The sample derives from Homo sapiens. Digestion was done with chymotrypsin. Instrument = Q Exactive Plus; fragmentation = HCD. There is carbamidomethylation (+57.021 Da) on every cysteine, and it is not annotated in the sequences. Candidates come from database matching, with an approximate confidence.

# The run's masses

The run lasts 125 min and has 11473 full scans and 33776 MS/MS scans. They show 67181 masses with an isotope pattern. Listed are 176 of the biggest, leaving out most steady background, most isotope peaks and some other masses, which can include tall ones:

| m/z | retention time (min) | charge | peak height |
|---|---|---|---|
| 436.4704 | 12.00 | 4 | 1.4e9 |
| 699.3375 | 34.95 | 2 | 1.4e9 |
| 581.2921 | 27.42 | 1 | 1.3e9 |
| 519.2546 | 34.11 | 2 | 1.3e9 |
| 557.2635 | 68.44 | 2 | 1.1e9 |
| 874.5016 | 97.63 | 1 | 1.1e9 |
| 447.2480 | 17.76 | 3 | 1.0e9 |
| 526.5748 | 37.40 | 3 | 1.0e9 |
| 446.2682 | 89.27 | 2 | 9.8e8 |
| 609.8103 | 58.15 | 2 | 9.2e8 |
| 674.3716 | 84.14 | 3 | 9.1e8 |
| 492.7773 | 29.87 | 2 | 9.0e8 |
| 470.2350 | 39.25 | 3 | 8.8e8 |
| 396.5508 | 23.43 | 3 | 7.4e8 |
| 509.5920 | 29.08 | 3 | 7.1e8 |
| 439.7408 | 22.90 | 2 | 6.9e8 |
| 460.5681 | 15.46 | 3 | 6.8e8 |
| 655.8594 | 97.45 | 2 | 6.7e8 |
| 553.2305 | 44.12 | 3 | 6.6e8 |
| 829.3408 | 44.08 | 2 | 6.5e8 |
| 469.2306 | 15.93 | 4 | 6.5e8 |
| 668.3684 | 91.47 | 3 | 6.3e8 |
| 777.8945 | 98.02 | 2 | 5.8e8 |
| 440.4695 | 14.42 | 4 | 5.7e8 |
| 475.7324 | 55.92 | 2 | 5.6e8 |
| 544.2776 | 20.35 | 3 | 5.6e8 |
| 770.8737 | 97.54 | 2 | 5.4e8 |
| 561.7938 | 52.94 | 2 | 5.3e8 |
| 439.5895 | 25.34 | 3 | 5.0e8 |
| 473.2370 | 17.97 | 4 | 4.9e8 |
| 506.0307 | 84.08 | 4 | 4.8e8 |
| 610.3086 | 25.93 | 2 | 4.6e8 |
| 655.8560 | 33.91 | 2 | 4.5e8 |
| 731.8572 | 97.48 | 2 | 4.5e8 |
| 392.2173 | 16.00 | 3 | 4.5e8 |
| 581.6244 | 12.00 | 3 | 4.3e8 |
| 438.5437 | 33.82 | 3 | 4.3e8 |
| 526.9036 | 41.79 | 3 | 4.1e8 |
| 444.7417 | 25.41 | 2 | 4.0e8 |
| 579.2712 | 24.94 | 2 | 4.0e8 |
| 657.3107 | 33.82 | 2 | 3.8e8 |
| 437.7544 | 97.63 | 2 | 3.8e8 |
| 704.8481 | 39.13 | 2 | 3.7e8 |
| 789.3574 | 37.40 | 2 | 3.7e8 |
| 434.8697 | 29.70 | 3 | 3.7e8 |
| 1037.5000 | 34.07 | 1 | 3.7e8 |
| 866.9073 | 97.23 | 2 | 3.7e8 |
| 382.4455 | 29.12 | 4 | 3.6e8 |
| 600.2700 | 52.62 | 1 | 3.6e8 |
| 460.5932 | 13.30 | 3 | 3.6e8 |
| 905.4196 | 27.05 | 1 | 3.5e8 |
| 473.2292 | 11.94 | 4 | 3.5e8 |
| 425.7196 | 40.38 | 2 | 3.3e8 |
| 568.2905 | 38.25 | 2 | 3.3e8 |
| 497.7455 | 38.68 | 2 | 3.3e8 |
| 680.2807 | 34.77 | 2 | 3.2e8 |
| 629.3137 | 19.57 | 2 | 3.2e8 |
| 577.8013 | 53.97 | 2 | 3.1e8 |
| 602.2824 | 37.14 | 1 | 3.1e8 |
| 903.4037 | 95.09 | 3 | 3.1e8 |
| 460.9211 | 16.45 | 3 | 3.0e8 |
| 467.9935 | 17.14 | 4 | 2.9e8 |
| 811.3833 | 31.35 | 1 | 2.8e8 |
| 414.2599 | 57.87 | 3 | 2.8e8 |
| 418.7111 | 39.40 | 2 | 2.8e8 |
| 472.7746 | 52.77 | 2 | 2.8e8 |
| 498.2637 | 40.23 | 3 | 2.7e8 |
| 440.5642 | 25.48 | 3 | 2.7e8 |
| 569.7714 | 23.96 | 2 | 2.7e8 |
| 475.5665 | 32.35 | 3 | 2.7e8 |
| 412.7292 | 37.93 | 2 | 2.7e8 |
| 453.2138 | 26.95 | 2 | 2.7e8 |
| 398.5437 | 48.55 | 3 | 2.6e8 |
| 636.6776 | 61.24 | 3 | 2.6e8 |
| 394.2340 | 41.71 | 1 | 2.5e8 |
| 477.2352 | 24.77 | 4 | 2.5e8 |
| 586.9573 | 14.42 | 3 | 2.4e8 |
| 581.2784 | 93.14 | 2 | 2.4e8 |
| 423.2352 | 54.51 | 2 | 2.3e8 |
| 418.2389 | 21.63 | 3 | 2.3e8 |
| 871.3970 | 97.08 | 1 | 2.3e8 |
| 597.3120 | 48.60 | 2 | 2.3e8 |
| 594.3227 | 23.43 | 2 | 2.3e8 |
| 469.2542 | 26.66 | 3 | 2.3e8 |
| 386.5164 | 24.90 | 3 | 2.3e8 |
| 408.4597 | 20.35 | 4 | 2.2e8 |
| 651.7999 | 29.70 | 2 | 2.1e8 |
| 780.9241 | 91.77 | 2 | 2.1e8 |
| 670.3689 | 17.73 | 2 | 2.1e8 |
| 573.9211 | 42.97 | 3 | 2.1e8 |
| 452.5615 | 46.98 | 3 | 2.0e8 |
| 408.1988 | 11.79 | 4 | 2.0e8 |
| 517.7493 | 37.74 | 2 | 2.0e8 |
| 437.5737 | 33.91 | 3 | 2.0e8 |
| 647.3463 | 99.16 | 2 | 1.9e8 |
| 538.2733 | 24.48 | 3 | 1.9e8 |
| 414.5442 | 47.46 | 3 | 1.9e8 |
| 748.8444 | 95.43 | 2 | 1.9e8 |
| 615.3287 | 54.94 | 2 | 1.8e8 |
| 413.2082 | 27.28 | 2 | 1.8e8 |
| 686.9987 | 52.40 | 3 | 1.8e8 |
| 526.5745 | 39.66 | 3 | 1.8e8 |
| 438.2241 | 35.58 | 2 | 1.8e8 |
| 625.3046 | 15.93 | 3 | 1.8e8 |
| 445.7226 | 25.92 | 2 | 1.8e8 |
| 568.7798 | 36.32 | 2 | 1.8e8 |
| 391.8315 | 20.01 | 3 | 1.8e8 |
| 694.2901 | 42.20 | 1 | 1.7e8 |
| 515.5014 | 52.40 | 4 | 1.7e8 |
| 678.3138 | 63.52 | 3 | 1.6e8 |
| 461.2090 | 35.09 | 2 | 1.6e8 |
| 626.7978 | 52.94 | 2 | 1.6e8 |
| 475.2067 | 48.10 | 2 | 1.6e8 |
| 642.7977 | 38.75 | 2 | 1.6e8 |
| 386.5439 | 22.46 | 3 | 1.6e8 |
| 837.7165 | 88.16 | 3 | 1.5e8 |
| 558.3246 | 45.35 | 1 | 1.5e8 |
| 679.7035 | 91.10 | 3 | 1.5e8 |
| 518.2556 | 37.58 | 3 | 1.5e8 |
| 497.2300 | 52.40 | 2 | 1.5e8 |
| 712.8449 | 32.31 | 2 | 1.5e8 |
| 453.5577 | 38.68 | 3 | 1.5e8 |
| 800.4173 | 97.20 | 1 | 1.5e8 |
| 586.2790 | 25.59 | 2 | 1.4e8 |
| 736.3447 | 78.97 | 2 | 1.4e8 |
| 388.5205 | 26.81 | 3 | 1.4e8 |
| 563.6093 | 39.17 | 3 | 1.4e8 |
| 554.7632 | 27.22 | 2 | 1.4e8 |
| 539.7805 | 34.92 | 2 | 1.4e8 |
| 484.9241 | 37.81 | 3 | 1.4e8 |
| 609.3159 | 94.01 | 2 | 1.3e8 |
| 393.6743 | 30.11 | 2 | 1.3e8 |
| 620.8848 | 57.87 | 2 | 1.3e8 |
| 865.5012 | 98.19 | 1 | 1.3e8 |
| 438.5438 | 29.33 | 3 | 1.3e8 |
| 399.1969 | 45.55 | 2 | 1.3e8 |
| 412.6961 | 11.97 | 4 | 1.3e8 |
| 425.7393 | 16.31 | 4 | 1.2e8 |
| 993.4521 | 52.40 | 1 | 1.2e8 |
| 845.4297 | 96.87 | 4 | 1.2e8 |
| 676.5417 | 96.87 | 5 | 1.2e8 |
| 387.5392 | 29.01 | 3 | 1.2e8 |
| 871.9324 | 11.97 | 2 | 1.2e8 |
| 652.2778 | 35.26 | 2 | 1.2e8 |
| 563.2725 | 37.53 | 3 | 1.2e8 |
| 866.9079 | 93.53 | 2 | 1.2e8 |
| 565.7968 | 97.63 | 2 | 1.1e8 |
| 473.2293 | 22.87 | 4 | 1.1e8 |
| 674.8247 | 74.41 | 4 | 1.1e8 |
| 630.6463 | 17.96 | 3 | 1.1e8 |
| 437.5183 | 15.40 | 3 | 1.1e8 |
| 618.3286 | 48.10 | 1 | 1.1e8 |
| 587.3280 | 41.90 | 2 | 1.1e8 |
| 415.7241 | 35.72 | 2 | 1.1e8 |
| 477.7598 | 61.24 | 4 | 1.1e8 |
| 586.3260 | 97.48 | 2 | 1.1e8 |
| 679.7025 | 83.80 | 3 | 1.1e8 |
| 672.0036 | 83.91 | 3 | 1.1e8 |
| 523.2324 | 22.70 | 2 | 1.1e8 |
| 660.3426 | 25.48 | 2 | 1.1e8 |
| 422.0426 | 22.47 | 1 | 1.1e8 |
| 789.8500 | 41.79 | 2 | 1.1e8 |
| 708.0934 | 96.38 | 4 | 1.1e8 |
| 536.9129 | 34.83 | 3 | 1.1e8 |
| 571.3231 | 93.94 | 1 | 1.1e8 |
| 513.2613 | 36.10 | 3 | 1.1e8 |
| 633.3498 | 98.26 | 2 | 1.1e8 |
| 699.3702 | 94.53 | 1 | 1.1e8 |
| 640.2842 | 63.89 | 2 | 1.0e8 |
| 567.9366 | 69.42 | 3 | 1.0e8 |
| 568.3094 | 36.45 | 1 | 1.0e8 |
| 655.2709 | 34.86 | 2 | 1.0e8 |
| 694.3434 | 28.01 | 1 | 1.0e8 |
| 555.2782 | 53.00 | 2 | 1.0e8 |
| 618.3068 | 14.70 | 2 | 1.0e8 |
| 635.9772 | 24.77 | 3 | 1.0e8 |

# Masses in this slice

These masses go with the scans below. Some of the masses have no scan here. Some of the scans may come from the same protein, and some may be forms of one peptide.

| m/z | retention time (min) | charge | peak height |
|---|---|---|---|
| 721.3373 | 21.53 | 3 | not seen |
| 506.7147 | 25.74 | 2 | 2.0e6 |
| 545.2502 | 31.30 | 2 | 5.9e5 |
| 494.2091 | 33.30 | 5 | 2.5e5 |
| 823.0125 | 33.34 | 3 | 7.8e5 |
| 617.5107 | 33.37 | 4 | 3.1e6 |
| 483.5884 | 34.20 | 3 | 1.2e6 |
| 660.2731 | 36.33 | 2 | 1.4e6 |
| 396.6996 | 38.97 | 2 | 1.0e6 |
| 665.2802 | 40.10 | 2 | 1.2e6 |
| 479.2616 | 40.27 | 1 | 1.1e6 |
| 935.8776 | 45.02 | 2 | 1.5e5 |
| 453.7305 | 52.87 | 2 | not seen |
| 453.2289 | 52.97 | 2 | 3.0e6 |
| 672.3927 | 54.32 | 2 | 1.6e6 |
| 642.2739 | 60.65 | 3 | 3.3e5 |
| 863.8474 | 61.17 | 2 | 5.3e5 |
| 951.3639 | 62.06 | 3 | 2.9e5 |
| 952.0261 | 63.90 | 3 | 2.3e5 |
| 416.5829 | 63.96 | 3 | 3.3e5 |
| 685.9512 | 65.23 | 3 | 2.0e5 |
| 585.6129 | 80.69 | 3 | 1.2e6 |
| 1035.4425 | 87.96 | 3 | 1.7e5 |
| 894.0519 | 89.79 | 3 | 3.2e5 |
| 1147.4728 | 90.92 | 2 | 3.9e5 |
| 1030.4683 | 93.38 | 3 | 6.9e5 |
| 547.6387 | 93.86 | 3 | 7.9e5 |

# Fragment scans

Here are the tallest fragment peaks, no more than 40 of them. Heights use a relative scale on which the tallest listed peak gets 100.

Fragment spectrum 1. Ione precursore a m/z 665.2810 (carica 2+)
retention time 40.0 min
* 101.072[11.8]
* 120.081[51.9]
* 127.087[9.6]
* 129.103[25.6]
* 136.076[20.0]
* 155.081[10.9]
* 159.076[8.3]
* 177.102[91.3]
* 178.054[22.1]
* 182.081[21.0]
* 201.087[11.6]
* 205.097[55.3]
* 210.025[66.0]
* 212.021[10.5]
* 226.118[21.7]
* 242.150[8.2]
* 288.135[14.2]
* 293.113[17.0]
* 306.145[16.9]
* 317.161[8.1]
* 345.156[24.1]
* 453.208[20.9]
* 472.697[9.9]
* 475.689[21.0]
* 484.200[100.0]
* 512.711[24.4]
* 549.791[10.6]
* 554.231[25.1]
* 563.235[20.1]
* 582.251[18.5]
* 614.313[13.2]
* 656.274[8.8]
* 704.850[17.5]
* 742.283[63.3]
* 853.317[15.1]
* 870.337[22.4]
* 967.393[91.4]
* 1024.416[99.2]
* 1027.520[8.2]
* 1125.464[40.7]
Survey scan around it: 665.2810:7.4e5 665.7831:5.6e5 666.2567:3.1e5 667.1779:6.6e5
Rank 1: GFTGPQCERDY (confident, 99%)
Annotation: 101.072: Q immonium, 120.081: F immonium, 127.087: int(GP-CO), 136.076: Y immonium, 155.081: int(GP), 159.076: int(TG), 177.102: a2, 182.081: y1, 205.097: b2, 226.118: int(PQ), 288.135: b3-H2O, 306.145: b3, 345.156: b4-H2O, 453.208: y3, 475.689: y7-NH3++, 484.200: y7++, 512.711: y8++, 554.231: y9-H2O++, 563.235: y9++, 582.251: y4, 656.274: parent-H2O++, 742.283: y5, 853.317: y6-NH3, 870.337: y6, 967.393: y7, 1024.416: y8, 1125.464: y9

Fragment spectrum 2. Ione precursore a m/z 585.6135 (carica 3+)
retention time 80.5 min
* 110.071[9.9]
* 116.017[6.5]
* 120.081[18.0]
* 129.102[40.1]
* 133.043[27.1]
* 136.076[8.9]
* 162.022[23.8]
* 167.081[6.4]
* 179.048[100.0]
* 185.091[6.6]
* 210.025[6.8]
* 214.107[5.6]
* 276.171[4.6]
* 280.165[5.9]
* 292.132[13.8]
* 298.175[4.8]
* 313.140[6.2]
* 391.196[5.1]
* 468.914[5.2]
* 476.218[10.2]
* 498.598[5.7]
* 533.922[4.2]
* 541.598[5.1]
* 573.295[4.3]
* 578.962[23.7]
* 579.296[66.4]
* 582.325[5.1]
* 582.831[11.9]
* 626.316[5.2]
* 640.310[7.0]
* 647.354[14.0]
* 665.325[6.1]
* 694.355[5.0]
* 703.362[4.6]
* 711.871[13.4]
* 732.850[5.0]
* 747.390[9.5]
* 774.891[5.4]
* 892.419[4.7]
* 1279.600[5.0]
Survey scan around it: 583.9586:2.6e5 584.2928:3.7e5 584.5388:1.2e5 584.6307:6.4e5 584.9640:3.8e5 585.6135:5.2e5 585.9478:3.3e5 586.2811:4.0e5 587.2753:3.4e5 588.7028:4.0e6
Rank 1: FKDINECKMIPSLC (probable, 90%)
Annotation: 120.081: F immonium, 133.043: C(cam) immonium, 179.048: y1, 276.171: b2, 280.165: int(IPS-H2O), 292.132: y2, 298.175: int(IPS), 391.196: b3, 476.218: y4, 640.310: b10++, 1279.600: b10

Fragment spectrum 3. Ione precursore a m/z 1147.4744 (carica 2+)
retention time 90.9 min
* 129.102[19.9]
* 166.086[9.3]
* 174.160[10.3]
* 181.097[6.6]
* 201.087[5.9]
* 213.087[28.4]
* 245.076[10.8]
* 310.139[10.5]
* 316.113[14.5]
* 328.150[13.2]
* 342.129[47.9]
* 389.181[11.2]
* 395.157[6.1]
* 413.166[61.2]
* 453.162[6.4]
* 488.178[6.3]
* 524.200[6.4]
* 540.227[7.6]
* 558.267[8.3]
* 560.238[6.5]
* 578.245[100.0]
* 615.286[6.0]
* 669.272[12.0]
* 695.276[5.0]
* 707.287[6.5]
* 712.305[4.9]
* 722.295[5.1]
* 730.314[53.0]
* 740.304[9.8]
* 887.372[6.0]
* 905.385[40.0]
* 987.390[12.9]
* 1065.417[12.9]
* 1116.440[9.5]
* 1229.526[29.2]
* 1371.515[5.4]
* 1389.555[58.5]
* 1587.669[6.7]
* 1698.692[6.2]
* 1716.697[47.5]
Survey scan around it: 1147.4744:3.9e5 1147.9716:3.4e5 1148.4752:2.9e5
Rank 1: KGEGWGDPCELCPTEPDEAF (confident, 99%)
Annotation: 166.086: y1, 201.087: int(EA), 213.087: int(DP), 245.076: int(DE), 310.139: int(PTE-H2O), 316.113: int(DEA), 328.150: int(PTE), 342.129: int(EPD), 413.166: int(PDEA), 488.178: int(CPTE), 540.227: int(PTEPD), 558.267: b5, 560.238: y5-H2O, 578.245: y5, 615.286: b6, 669.272: int(PTEPDE), 695.276: b12++, 707.287: y6, 712.305: b7-H2O, 730.314: b7, 887.372: y8-H2O, 905.385: y8, 987.390: b9, 1065.417: y9, 1116.440: b10, 1229.526: b11, 1389.555: b12, 1698.692: b15-H2O, 1716.697: b15

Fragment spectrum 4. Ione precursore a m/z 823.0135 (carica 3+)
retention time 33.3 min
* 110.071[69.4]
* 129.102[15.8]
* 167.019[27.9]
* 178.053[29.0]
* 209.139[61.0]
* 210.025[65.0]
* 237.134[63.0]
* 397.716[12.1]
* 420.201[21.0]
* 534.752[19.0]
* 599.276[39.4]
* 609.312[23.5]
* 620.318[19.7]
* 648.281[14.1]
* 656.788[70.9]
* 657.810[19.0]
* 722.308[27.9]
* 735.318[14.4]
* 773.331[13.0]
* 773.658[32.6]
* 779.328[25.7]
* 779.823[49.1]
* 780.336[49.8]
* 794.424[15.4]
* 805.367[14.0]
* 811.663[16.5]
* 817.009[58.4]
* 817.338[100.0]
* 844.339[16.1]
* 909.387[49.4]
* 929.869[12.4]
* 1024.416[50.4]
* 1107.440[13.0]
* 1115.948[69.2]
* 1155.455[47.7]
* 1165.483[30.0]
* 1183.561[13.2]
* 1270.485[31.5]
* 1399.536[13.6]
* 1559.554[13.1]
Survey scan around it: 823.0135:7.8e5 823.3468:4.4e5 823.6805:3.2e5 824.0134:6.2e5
Rank 1: HVTRDGKNCEDMDECSIRNM (confident, 99%)
Annotation: 110.071: H immonium, 209.139: a2, 237.134: b2, 397.716: b7++, 420.201: y3, 534.752: b9++, 599.276: b10++, 609.312: b5, 620.318: y5, 648.281: b11-NH3++, 656.788: b11++, 722.308: b12++, 779.823: b13++, 794.424: b7, 817.009: parent-H2O+++, 817.338: parent-NH3+++, 844.339: b14++, 909.387: y7, 929.869: y15++, 1024.416: y8, 1107.440: y18-NH3++, 1115.948: y18++, 1155.455: y9, 1165.483: y19++, 1270.485: y10, 1399.536: y11, 1559.554: y12

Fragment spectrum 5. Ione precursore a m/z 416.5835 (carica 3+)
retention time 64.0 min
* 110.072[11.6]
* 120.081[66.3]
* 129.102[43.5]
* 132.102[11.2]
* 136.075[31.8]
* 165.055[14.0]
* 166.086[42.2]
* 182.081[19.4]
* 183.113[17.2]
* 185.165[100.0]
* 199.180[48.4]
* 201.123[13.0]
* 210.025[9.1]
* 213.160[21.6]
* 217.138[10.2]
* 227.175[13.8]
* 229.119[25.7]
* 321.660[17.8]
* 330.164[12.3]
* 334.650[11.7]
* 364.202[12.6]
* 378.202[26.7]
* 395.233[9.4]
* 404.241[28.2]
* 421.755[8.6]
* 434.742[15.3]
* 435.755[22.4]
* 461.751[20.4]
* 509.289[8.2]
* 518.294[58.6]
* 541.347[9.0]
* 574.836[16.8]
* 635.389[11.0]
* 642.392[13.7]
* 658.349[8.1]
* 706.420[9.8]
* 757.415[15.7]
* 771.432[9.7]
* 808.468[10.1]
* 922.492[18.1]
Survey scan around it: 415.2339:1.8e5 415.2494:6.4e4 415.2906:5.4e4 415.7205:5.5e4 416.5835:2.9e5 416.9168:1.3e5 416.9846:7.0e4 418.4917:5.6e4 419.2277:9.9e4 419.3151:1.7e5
Rank 1: VLLDTANKKVF (confident, 99%)
Annotation: 120.081: F immonium, 166.086: y1, 185.165: a2, 199.180: int(LL-CO), 201.123: int(LD-CO), 213.160: b2, 227.175: int(LL), 229.119: int(LD), 330.164: int(LDT), 395.233: y7-H2O++, 404.241: y7++, 461.751: y8++, 509.289: y9-H2O++, 518.294: y9++, 574.836: y10++, 635.389: y5, 706.420: y6, 922.492: y8

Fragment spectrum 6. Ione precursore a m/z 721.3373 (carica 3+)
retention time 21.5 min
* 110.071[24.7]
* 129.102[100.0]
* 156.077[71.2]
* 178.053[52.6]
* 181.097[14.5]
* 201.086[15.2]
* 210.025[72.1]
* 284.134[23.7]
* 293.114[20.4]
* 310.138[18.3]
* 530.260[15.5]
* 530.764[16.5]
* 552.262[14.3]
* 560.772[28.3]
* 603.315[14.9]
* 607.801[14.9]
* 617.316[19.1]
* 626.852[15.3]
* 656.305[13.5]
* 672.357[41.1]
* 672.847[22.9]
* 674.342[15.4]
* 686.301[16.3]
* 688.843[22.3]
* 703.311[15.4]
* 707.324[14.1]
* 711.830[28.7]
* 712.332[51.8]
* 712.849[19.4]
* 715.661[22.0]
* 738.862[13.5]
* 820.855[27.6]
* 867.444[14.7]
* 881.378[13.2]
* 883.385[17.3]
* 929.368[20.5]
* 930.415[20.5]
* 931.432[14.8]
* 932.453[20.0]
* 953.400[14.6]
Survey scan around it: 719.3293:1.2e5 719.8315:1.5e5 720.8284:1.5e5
Rank 1: SGKKGKTGCTDINECEIGAH (probable, 90%)
Annotation: 110.071: H immonium, 156.077: y1, 284.134: y3, 552.262: b11-NH3++, 560.772: b11++, 617.316: b12++, 674.342: b13++, 686.301: y6, 715.661: parent-NH3+++, 738.862: b14++, 881.378: y16++, 883.385: b16++, 929.368: y8, 931.432: b17-NH3++

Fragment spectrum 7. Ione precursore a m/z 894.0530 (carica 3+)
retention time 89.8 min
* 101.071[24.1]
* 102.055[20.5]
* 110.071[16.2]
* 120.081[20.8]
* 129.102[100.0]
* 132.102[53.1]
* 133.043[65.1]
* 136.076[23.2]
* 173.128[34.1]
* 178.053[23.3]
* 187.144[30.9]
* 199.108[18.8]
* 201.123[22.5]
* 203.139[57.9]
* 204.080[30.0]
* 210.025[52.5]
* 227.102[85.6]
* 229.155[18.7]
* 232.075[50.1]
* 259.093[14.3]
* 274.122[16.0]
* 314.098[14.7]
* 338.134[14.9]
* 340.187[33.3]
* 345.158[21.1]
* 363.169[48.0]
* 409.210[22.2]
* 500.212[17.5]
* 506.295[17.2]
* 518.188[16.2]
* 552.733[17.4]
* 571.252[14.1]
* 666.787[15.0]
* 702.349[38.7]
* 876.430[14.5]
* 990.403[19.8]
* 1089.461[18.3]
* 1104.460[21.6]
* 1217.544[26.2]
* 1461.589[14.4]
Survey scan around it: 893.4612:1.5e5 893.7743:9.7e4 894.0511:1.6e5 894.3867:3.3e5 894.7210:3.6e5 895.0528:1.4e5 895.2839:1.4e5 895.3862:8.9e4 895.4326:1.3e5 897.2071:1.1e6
Rank 1: SLQNEKCEDIDECVEEPEICAL (probable, 90%)
Annotation: 101.071: Q immonium, 102.055: E immonium, 132.102: y1, 133.043: C(cam) immonium, 173.128: a2, 201.123: b2, 203.139: y2, 340.187: int(PEI), 345.158: y3-H2O, 363.169: y3, 518.188: int(CEDI), 552.733: b9++, 571.252: int(PEICA), 666.787: b11++, 702.349: y6, 1104.460: b9, 1217.544: b10

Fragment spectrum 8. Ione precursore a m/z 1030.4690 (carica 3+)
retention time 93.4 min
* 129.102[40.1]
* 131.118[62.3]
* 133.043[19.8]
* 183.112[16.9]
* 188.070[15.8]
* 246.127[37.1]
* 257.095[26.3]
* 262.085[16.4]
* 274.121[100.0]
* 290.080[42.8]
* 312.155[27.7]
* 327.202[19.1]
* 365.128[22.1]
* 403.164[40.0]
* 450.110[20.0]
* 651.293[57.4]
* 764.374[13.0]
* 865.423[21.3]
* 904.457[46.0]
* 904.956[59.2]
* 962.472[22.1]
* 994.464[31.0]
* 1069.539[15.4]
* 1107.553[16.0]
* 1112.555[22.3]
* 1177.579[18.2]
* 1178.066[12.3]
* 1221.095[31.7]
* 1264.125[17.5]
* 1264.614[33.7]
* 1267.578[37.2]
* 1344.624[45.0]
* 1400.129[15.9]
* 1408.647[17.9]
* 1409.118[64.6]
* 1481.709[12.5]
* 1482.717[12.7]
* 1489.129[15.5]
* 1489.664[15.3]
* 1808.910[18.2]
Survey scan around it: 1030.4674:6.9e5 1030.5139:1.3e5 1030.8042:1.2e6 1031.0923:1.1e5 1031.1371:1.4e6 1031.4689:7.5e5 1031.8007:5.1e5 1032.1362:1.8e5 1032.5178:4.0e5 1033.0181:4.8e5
Rank 1: ICECSSESTLDPTKTICIETIKGTCW (confident, 99%)
Annotation: 133.043: C(cam) immonium, 246.127: a2, 262.085: int(TC), 274.121: b2, 290.080: int(CE), 327.202: int(PTK), 365.128: y2, 403.164: b3, 450.110: int(CEC), 651.293: y5, 764.374: y6, 865.423: y7, 904.457: y15++, 904.956: y15++ isotope, 994.464: y8, 1107.553: y9, 1112.555: y19++, 1267.578: y10, 1400.129: y24-NH3++, 1408.647: y24++, 1481.709: y12, 1482.717: y12 isotope

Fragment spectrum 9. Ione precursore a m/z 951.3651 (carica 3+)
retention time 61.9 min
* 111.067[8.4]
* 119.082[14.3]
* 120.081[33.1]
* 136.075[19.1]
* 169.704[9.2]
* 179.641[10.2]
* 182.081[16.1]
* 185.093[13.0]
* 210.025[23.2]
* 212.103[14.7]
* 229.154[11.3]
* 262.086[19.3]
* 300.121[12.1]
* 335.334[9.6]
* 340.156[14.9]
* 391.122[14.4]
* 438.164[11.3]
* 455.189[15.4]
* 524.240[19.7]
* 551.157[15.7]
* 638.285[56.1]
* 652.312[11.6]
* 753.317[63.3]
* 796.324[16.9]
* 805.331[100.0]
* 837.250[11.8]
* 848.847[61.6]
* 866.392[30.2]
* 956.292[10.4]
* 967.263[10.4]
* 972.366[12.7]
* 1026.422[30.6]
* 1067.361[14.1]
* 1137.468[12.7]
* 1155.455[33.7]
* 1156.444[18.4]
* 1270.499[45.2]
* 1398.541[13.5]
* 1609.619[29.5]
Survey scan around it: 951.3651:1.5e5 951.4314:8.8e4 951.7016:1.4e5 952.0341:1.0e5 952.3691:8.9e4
Rank 1: TCECNDGFTASPNQDECLDNREGY (confident, 99%)
Annotation: 120.081: F immonium, 136.075: Y immonium, 182.081: y1, 185.093: int(SP), 212.103: int(PN), 262.086: b2, 391.122: b3, 455.189: int(PNQD), 524.240: y4, 551.157: b4, 638.285: y5, 753.317: y6, 796.324: y13-H2O++, 805.331: y13++, 837.250: b7, 848.847: y14++, 866.392: y7, 1026.422: y8, 1067.361: b9-H2O, 1137.468: y9-H2O, 1155.455: y9, 1270.499: y10, 1398.541: y11

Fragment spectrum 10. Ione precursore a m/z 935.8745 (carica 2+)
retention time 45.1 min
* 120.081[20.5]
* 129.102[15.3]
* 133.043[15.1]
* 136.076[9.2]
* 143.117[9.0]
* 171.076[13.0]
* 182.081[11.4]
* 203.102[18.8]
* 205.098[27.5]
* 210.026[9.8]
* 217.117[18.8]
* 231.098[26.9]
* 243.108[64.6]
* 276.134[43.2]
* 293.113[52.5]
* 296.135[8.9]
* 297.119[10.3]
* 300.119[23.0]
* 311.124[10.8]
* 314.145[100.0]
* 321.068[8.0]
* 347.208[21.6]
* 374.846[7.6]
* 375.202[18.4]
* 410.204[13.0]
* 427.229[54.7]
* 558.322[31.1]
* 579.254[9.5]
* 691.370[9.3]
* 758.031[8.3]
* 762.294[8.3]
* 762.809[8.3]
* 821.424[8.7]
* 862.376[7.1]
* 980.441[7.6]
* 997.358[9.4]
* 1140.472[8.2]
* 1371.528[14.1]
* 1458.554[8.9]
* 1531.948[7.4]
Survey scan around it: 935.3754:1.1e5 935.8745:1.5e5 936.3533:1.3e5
Rank 1: FGAVTKSECCCASTEY via the M+1 peak (confident, 99%)
Annotation: 120.081: F immonium, 133.043: C(cam) immonium, 136.076: Y immonium, 182.081: y1, 205.098: b2, 276.134: b3, 293.113: y2-H2O, 311.124: y2, 347.208: a4, 375.202: b4, 691.370: b7, 980.441: b9, 1140.472: b10, 1371.528: b12, 1458.554: b13

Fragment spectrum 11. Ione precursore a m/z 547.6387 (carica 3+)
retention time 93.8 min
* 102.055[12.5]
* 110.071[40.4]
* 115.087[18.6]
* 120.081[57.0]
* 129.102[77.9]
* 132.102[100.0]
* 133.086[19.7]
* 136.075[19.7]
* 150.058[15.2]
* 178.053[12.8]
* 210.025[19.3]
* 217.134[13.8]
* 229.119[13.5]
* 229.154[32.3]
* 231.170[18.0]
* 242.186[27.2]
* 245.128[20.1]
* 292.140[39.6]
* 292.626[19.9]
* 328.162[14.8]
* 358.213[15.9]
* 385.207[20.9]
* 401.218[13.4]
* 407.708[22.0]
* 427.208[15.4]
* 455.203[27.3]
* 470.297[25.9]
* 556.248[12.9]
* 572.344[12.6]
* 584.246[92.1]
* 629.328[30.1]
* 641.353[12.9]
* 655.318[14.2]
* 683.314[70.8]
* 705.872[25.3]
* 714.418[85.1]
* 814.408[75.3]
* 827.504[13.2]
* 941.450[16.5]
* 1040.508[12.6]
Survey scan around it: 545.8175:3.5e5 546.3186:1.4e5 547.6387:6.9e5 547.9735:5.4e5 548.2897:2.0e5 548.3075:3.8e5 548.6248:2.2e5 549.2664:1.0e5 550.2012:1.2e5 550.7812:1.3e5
Rank 1: LKVEPFLPGHYEVL (confident, 99%)
Annotation: 102.055: E immonium, 110.071: H immonium, 120.081: F immonium, 132.102: y1, 136.075: Y immonium, 217.134: int(PF-CO), 229.119: int(VE), 231.170: y2, 242.186: b2, 245.128: int(PF), 292.140: int(PGH), 358.213: int(PFL), 407.708: y7++, 455.203: int(PGHY), 470.297: b4, 584.246: int(PGHYE), 641.353: b11++, 683.314: int(PGHYEV), 705.872: b12++, 714.418: b6, 814.408: y7, 827.504: b7

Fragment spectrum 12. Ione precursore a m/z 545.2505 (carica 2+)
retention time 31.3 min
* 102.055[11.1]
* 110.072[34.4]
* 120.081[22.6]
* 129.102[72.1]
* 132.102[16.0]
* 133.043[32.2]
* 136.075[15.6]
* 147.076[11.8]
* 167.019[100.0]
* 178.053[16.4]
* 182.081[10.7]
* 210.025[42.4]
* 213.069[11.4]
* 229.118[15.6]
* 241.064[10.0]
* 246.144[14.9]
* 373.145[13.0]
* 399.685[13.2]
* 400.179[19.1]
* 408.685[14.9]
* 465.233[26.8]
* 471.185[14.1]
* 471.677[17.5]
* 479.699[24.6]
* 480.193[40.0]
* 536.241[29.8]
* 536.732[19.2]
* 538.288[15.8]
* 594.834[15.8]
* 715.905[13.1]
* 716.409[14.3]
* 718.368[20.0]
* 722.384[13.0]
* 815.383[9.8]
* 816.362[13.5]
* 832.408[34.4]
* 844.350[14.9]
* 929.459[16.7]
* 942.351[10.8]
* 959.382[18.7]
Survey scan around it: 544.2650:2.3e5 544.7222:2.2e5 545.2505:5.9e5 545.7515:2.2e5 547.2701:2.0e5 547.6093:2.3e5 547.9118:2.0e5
Rank 1: CPNGRCVNL (confident, 99%)
Annotation: 132.102: y1, 133.043: a1, 229.118: y2-NH3, 246.144: y2, 373.145: b6++, 465.233: y8++, 471.185: b8-NH3++, 479.699: b8++, 536.241: parent-H2O++, 536.732: parent-NH3++, 718.368: y6, 815.383: y7-NH3, 816.362: a7, 832.408: y7, 844.350: b7, 929.459: y8

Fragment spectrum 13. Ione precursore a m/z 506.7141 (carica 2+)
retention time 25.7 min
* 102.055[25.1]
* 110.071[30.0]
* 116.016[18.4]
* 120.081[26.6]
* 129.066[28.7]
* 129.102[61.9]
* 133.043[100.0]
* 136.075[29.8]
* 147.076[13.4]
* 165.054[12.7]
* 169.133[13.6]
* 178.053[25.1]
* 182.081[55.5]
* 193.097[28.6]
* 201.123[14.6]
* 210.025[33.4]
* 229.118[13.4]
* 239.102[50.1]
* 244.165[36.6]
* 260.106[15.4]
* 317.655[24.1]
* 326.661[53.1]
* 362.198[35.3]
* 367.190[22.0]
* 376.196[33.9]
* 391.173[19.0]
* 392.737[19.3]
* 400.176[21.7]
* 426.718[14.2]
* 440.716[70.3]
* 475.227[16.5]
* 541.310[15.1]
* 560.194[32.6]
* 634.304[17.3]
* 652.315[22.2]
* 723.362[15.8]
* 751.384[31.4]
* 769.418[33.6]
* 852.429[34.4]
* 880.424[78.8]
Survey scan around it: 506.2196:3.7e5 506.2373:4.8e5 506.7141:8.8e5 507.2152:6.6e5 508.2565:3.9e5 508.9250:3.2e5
Rank 1: ECKCPVGY (likely, 75%)
Annotation: 102.055: a1, 133.043: C(cam) immonium, 136.075: Y immonium, 182.081: y1, 239.102: y2, 560.194: b4-H2O, 723.362: y6

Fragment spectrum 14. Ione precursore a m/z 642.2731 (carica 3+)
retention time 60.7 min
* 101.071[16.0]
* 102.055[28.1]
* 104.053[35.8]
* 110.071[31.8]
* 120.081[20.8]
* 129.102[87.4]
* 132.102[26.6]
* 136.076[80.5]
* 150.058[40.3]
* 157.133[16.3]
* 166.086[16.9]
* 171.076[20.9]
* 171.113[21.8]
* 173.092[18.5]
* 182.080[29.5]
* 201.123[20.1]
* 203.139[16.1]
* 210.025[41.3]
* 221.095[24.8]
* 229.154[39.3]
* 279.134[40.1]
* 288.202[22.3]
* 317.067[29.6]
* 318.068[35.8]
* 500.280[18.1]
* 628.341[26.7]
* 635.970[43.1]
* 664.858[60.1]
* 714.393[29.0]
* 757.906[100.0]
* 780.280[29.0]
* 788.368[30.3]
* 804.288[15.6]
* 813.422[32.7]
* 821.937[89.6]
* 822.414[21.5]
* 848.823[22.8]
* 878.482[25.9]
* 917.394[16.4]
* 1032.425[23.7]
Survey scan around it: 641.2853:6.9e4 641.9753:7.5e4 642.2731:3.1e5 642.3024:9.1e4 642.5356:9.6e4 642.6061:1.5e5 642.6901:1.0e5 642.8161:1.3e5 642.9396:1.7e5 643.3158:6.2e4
Rank 1: MKNCMDIDECQRDPL (confident, 98%)
Annotation: 101.071: Q immonium, 102.055: E immonium, 104.053: M immonium, 132.102: y1, 229.154: y2, 500.280: y4, 628.341: y5, 780.280: b6, 788.368: y6, 848.823: b13++, 917.394: y7, 1032.425: y8

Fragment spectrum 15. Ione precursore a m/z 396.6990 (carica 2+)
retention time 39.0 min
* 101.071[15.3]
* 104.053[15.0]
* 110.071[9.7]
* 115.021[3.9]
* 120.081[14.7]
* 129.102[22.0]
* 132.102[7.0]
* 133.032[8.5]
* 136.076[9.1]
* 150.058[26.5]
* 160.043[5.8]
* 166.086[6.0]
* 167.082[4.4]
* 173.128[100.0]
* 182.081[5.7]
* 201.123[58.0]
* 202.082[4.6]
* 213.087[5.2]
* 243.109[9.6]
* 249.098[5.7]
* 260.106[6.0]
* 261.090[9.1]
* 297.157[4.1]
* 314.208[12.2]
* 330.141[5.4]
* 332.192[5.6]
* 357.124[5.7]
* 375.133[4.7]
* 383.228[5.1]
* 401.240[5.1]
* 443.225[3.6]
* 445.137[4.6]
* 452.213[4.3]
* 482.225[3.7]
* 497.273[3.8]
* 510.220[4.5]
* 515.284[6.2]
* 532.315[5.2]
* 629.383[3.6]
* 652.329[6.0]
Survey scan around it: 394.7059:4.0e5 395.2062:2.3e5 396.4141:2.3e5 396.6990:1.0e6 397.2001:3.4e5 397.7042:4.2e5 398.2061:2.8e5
Rank 1: TVISNQM (confident, 99%)
Annotation: 101.071: Q immonium, 104.053: M immonium, 150.058: y1, 173.128: a2, 201.123: b2, 202.082: int(SN), 243.109: int(NQ), 260.106: y2-H2O, 261.090: y2-NH3, 314.208: b3, 330.141: int(SNQ), 375.133: y3-NH3, 383.228: b4-H2O, 401.240: b4, 443.225: int(ISNQ), 497.273: b5-H2O, 515.284: b5

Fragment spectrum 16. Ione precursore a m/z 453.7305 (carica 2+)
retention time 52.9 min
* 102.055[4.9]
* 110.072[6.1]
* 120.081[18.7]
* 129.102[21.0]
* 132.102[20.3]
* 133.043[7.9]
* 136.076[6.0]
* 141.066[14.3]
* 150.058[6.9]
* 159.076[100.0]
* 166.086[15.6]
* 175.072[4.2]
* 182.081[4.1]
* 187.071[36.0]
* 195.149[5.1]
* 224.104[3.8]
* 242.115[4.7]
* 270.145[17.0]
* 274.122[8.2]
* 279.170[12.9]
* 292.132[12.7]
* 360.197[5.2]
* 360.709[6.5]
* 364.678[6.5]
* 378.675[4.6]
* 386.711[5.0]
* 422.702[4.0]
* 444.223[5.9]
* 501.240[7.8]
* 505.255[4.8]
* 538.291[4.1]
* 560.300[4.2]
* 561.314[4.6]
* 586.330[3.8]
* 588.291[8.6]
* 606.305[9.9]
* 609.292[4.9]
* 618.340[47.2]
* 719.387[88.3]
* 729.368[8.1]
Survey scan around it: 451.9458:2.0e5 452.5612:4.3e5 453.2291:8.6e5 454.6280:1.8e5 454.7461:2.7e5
Rank 1: DATGRICL via the M+1 peak (confident, 99%)
Annotation: 132.102: y1, 133.043: C(cam) immonium, 159.076: a2, 187.071: b2, 274.122: y2-H2O, 292.132: y2, 360.197: y6++, 378.675: b7-H2O++, 386.711: y7-H2O++, 444.223: parent-H2O++, 501.240: b5, 561.314: y4, 618.340: y5, 719.387: y6

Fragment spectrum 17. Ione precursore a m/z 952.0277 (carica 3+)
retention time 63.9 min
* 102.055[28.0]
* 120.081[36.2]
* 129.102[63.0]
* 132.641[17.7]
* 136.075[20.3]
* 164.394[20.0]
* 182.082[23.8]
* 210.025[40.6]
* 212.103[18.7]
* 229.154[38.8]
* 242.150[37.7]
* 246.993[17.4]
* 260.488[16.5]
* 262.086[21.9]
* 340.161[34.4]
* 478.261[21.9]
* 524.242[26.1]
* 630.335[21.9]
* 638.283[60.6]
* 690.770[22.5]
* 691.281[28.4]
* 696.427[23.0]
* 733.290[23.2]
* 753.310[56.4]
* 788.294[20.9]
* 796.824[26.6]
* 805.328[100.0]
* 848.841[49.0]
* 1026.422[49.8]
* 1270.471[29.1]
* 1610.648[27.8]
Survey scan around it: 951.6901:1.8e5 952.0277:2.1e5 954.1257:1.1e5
Rank 1: TCECN[Deamidated]DGFTASPNQDECLDNREGY via the M+1 peak (probable, 85%)
Annotation: 102.055: E immonium, 120.081: F immonium, 136.075: Y immonium, 182.082: y1, 212.103: int(PN), 262.086: b2, 340.161: int(PNQ), 524.242: y4, 638.283: y5, 690.770: y11-H2O++, 753.310: y6, 805.328: y13++, 848.841: y14++, 1026.422: y8

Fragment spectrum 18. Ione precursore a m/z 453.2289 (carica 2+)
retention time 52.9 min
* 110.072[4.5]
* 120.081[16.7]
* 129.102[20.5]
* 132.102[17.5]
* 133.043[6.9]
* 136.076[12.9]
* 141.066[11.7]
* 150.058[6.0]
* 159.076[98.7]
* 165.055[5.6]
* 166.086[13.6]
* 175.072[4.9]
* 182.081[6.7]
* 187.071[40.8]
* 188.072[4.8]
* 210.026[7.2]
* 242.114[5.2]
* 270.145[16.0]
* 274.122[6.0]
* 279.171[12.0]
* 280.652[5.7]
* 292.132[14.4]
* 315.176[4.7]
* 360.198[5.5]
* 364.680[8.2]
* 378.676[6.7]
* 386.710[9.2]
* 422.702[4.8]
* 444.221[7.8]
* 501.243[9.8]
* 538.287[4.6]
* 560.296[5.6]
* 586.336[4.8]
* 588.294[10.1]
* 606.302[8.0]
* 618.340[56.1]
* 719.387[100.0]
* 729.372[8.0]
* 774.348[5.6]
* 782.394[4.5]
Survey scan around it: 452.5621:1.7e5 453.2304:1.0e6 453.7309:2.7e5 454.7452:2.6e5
Rank 1: DATGRICL (confident, 99%)
Annotation: 132.102: y1, 133.043: C(cam) immonium, 159.076: a2, 187.071: b2, 274.122: y2-H2O, 292.132: y2, 315.176: int(TGR), 360.198: y6++, 378.676: b7-H2O++, 386.710: y7-H2O++, 444.221: parent-H2O++, 501.243: b5, 618.340: y5, 719.387: y6

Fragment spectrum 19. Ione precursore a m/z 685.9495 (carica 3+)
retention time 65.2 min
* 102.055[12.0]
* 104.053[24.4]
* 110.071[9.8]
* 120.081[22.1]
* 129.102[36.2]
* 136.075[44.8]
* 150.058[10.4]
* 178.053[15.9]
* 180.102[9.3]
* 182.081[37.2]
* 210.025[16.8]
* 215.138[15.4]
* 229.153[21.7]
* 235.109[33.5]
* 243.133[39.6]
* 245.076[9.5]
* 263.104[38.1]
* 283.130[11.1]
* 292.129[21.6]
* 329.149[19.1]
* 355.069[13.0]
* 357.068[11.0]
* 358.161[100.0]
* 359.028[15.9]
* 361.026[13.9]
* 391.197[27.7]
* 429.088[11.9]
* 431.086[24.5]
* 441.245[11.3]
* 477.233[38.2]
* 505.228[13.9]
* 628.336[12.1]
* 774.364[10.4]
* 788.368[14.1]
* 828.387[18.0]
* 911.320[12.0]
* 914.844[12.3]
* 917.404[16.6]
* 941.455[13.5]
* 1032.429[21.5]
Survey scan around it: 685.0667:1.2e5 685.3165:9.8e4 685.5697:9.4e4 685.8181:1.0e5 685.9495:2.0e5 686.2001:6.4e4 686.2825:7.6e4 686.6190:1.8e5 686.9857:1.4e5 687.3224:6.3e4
Relative to scan 14, the neutral mass is about 131.03 Da heavier. Shared peaks include that scan's y2, y5, y6, y7 and y8. Moved by the same mass: scan 14's b6 to 911.320 (b7 here).
Rank 1: MMKNCMDIDECQRDPL (likely, 80%) / MMKNCMDIDECERNPL (unlikely, 5%)
Another sequence also explains some of the peaks.
Annotation, taking the likeliest candidate: 102.055: E immonium, 104.053: M immonium, 229.153: y2, 245.076: b2-H2O, 505.228: b4, 628.336: y5, 788.368: y6, 911.320: b7, 917.404: y7, 1032.429: y8

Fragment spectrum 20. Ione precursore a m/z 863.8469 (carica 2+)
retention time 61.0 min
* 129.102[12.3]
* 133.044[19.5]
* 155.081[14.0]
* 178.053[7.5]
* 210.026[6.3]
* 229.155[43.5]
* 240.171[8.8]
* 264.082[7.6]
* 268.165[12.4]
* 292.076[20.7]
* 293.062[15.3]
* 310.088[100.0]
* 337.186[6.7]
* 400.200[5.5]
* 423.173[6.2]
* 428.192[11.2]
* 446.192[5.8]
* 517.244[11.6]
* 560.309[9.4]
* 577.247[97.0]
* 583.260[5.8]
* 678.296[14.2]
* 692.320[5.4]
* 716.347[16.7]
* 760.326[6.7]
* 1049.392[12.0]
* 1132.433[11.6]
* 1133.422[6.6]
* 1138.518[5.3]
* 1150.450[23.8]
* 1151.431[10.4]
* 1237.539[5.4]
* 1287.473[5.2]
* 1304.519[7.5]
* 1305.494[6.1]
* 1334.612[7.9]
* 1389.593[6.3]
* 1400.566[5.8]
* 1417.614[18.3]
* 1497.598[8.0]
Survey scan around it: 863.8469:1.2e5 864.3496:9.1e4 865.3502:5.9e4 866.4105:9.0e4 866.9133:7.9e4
Rank 1: CKDINECETPGICM (probable, 90%)
Annotation: 133.044: a1, 155.081: int(PG), 268.165: int(PGI), 292.076: y2-H2O, 310.088: y2, 423.173: y3, 517.244: b4, 577.247: y5, 678.296: y6, 760.326: b6, 1049.392: b8, 1132.433: b9-H2O, 1133.422: b9-NH3, 1150.450: b9, 1304.519: b11, 1400.566: b12-NH3, 1417.614: b12

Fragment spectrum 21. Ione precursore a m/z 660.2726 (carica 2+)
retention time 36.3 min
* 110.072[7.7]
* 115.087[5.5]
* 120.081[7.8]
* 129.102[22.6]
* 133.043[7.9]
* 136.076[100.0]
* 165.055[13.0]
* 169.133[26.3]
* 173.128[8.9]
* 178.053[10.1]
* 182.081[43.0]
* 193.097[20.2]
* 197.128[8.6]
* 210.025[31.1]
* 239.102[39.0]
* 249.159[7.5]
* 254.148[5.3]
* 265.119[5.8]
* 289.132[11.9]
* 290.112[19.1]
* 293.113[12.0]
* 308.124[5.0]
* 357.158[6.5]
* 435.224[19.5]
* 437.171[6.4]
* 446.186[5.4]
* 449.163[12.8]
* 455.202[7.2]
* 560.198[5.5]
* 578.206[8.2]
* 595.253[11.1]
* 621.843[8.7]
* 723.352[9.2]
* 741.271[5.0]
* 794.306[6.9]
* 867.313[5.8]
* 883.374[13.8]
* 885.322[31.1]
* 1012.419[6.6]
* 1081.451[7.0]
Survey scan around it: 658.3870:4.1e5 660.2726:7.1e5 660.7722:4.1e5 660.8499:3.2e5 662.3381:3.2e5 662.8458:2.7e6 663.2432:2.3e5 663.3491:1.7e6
Rank 1: GSYECKCPVGY (confident, 99%)
Annotation: 133.043: C(cam) immonium, 136.076: Y immonium, 169.133: int(PV-CO), 182.081: y1, 197.128: int(PV), 239.102: y2, 254.148: int(PVG), 265.119: int(YE-CO), 289.132: int(CK), 290.112: b3-H2O, 293.113: int(YE), 308.124: b3, 357.158: int(CPV), 435.224: y4, 437.171: b4, 449.163: int(CKC), 578.206: int(ECKC), 595.253: y5, 723.352: y6, 867.313: b7-H2O, 883.374: y7, 885.322: b7, 1012.419: y8, 1081.451: b9

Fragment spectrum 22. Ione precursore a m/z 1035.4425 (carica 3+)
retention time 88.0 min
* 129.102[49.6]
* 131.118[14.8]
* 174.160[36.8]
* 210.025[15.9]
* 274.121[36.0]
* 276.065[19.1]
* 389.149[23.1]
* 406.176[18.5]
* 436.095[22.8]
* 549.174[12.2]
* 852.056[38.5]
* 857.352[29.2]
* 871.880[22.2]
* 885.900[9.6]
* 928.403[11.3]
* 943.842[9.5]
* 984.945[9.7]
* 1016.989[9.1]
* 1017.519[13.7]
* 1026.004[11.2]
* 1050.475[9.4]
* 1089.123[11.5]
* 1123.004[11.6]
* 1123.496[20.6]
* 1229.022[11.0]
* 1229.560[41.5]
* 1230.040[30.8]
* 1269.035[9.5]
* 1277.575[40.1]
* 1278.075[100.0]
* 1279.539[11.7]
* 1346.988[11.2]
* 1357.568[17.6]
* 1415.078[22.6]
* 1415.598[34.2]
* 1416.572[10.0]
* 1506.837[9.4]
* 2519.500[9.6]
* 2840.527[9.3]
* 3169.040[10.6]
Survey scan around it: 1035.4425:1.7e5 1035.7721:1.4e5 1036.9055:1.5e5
Rank 1: ICDCPPDFELNPTRVGCVDTRSGNCY via the M+2 peak (probable, 90%)
Annotation: 274.121: b2, 389.149: b3, 436.095: int(CDC), 549.174: b4, 857.352: y7, 928.403: y16++, 984.945: y17++, 1123.004: y19++, 1123.496: b19++, 1229.022: y21++, 1269.035: y22-NH3++, 1277.575: y22++, 1278.075: y22++ isotope, 1357.568: y23++, 1415.078: y24++

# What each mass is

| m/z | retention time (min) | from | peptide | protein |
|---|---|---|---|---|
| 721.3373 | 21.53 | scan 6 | SGKKGKTGCTDINECEIGAH | FBN1 |
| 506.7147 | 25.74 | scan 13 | ECKCPVGY (uncertain) | FBN1, if the peptide is right |
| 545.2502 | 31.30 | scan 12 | CPNGRCVNL | FBN1 |
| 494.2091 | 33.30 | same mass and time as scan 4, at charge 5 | HVTRDGKNCEDMDECSIRNM | FBN1 |
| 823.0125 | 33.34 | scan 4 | HVTRDGKNCEDMDECSIRNM | FBN1 |
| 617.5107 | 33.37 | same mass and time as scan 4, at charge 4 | HVTRDGKNCEDMDECSIRNM | FBN1 |
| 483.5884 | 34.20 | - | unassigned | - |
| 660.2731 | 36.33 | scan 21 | GSYECKCPVGY | FBN1 |
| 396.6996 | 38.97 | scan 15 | TVISNQM | FBN1 |
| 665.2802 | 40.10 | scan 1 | GFTGPQCERDY | FBN1 (or a close relative) |
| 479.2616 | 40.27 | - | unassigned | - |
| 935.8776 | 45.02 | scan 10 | FGAVTKSECCCASTEY via the M+1 peak | FBN1 |
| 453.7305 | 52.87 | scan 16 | DATGRICL via the M+1 peak | FBN1 |
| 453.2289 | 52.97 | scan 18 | DATGRICL | FBN1 |
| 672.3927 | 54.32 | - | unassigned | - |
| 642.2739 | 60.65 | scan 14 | MKNCMDIDECQRDPL | FBN1 |
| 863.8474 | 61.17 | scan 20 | CKDINECETPGICM | FBN1 |
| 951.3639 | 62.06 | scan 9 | TCECNDGFTASPNQDECLDNREGY | FBN1 |
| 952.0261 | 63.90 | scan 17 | TCECN[Deamidated]DGFTASPNQDECLDNREGY via the M+1 peak | FBN1 |
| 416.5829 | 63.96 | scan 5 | VLLDTANKKVF | ASNS |
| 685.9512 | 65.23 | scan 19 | MMKNCMDIDECQRDPL (uncertain) | FBN1, if the peptide is right |
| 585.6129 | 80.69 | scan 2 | FKDINECKMIPSLC | FBN1 |
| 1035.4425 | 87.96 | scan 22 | ICDCPPDFELNPTRVGCVDTRSGNCY via the M+2 peak | FBN1 |
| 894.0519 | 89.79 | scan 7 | SLQNEKCEDIDECVEEPEICAL | FBN1 |
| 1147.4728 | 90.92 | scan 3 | KGEGWGDPCELCPTEPDEAF | FBN1 |
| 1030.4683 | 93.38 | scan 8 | ICECSSESTLDPTKTICIETIKGTCW | FBN1 |
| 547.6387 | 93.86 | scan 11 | LKVEPFLPGHYEVL | ASNS |

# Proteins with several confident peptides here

- Scans 1, 2, 3, 4, 6, 7, 8, 9, 10, 12, 14, 15, 16, 17, 18, 20, 21 and 22: 16 peptides of Fibrillin-1 (FBN1, P35555). These scans cover residues 171-181, 188-194, 562-581, 611-624, 675-690, 829-854, 944-951, 1026-1039, 1108-1122, 1166-1174, 1312-1331, 1510-1535, 2005-2026, 2088-2107, 2226-2236 and 2315-2338 of its 2871 residues. 1 of the peptides could also come from a close relative. Scans 13 and 19 may belong here too.
- Scans 5 and 11: 2 peptides of Asparagine synthetase [glutamine-hydrolyzing] (ASNS, P08243). These scans cover residues 124-134 and 175-188 of its 561 residues.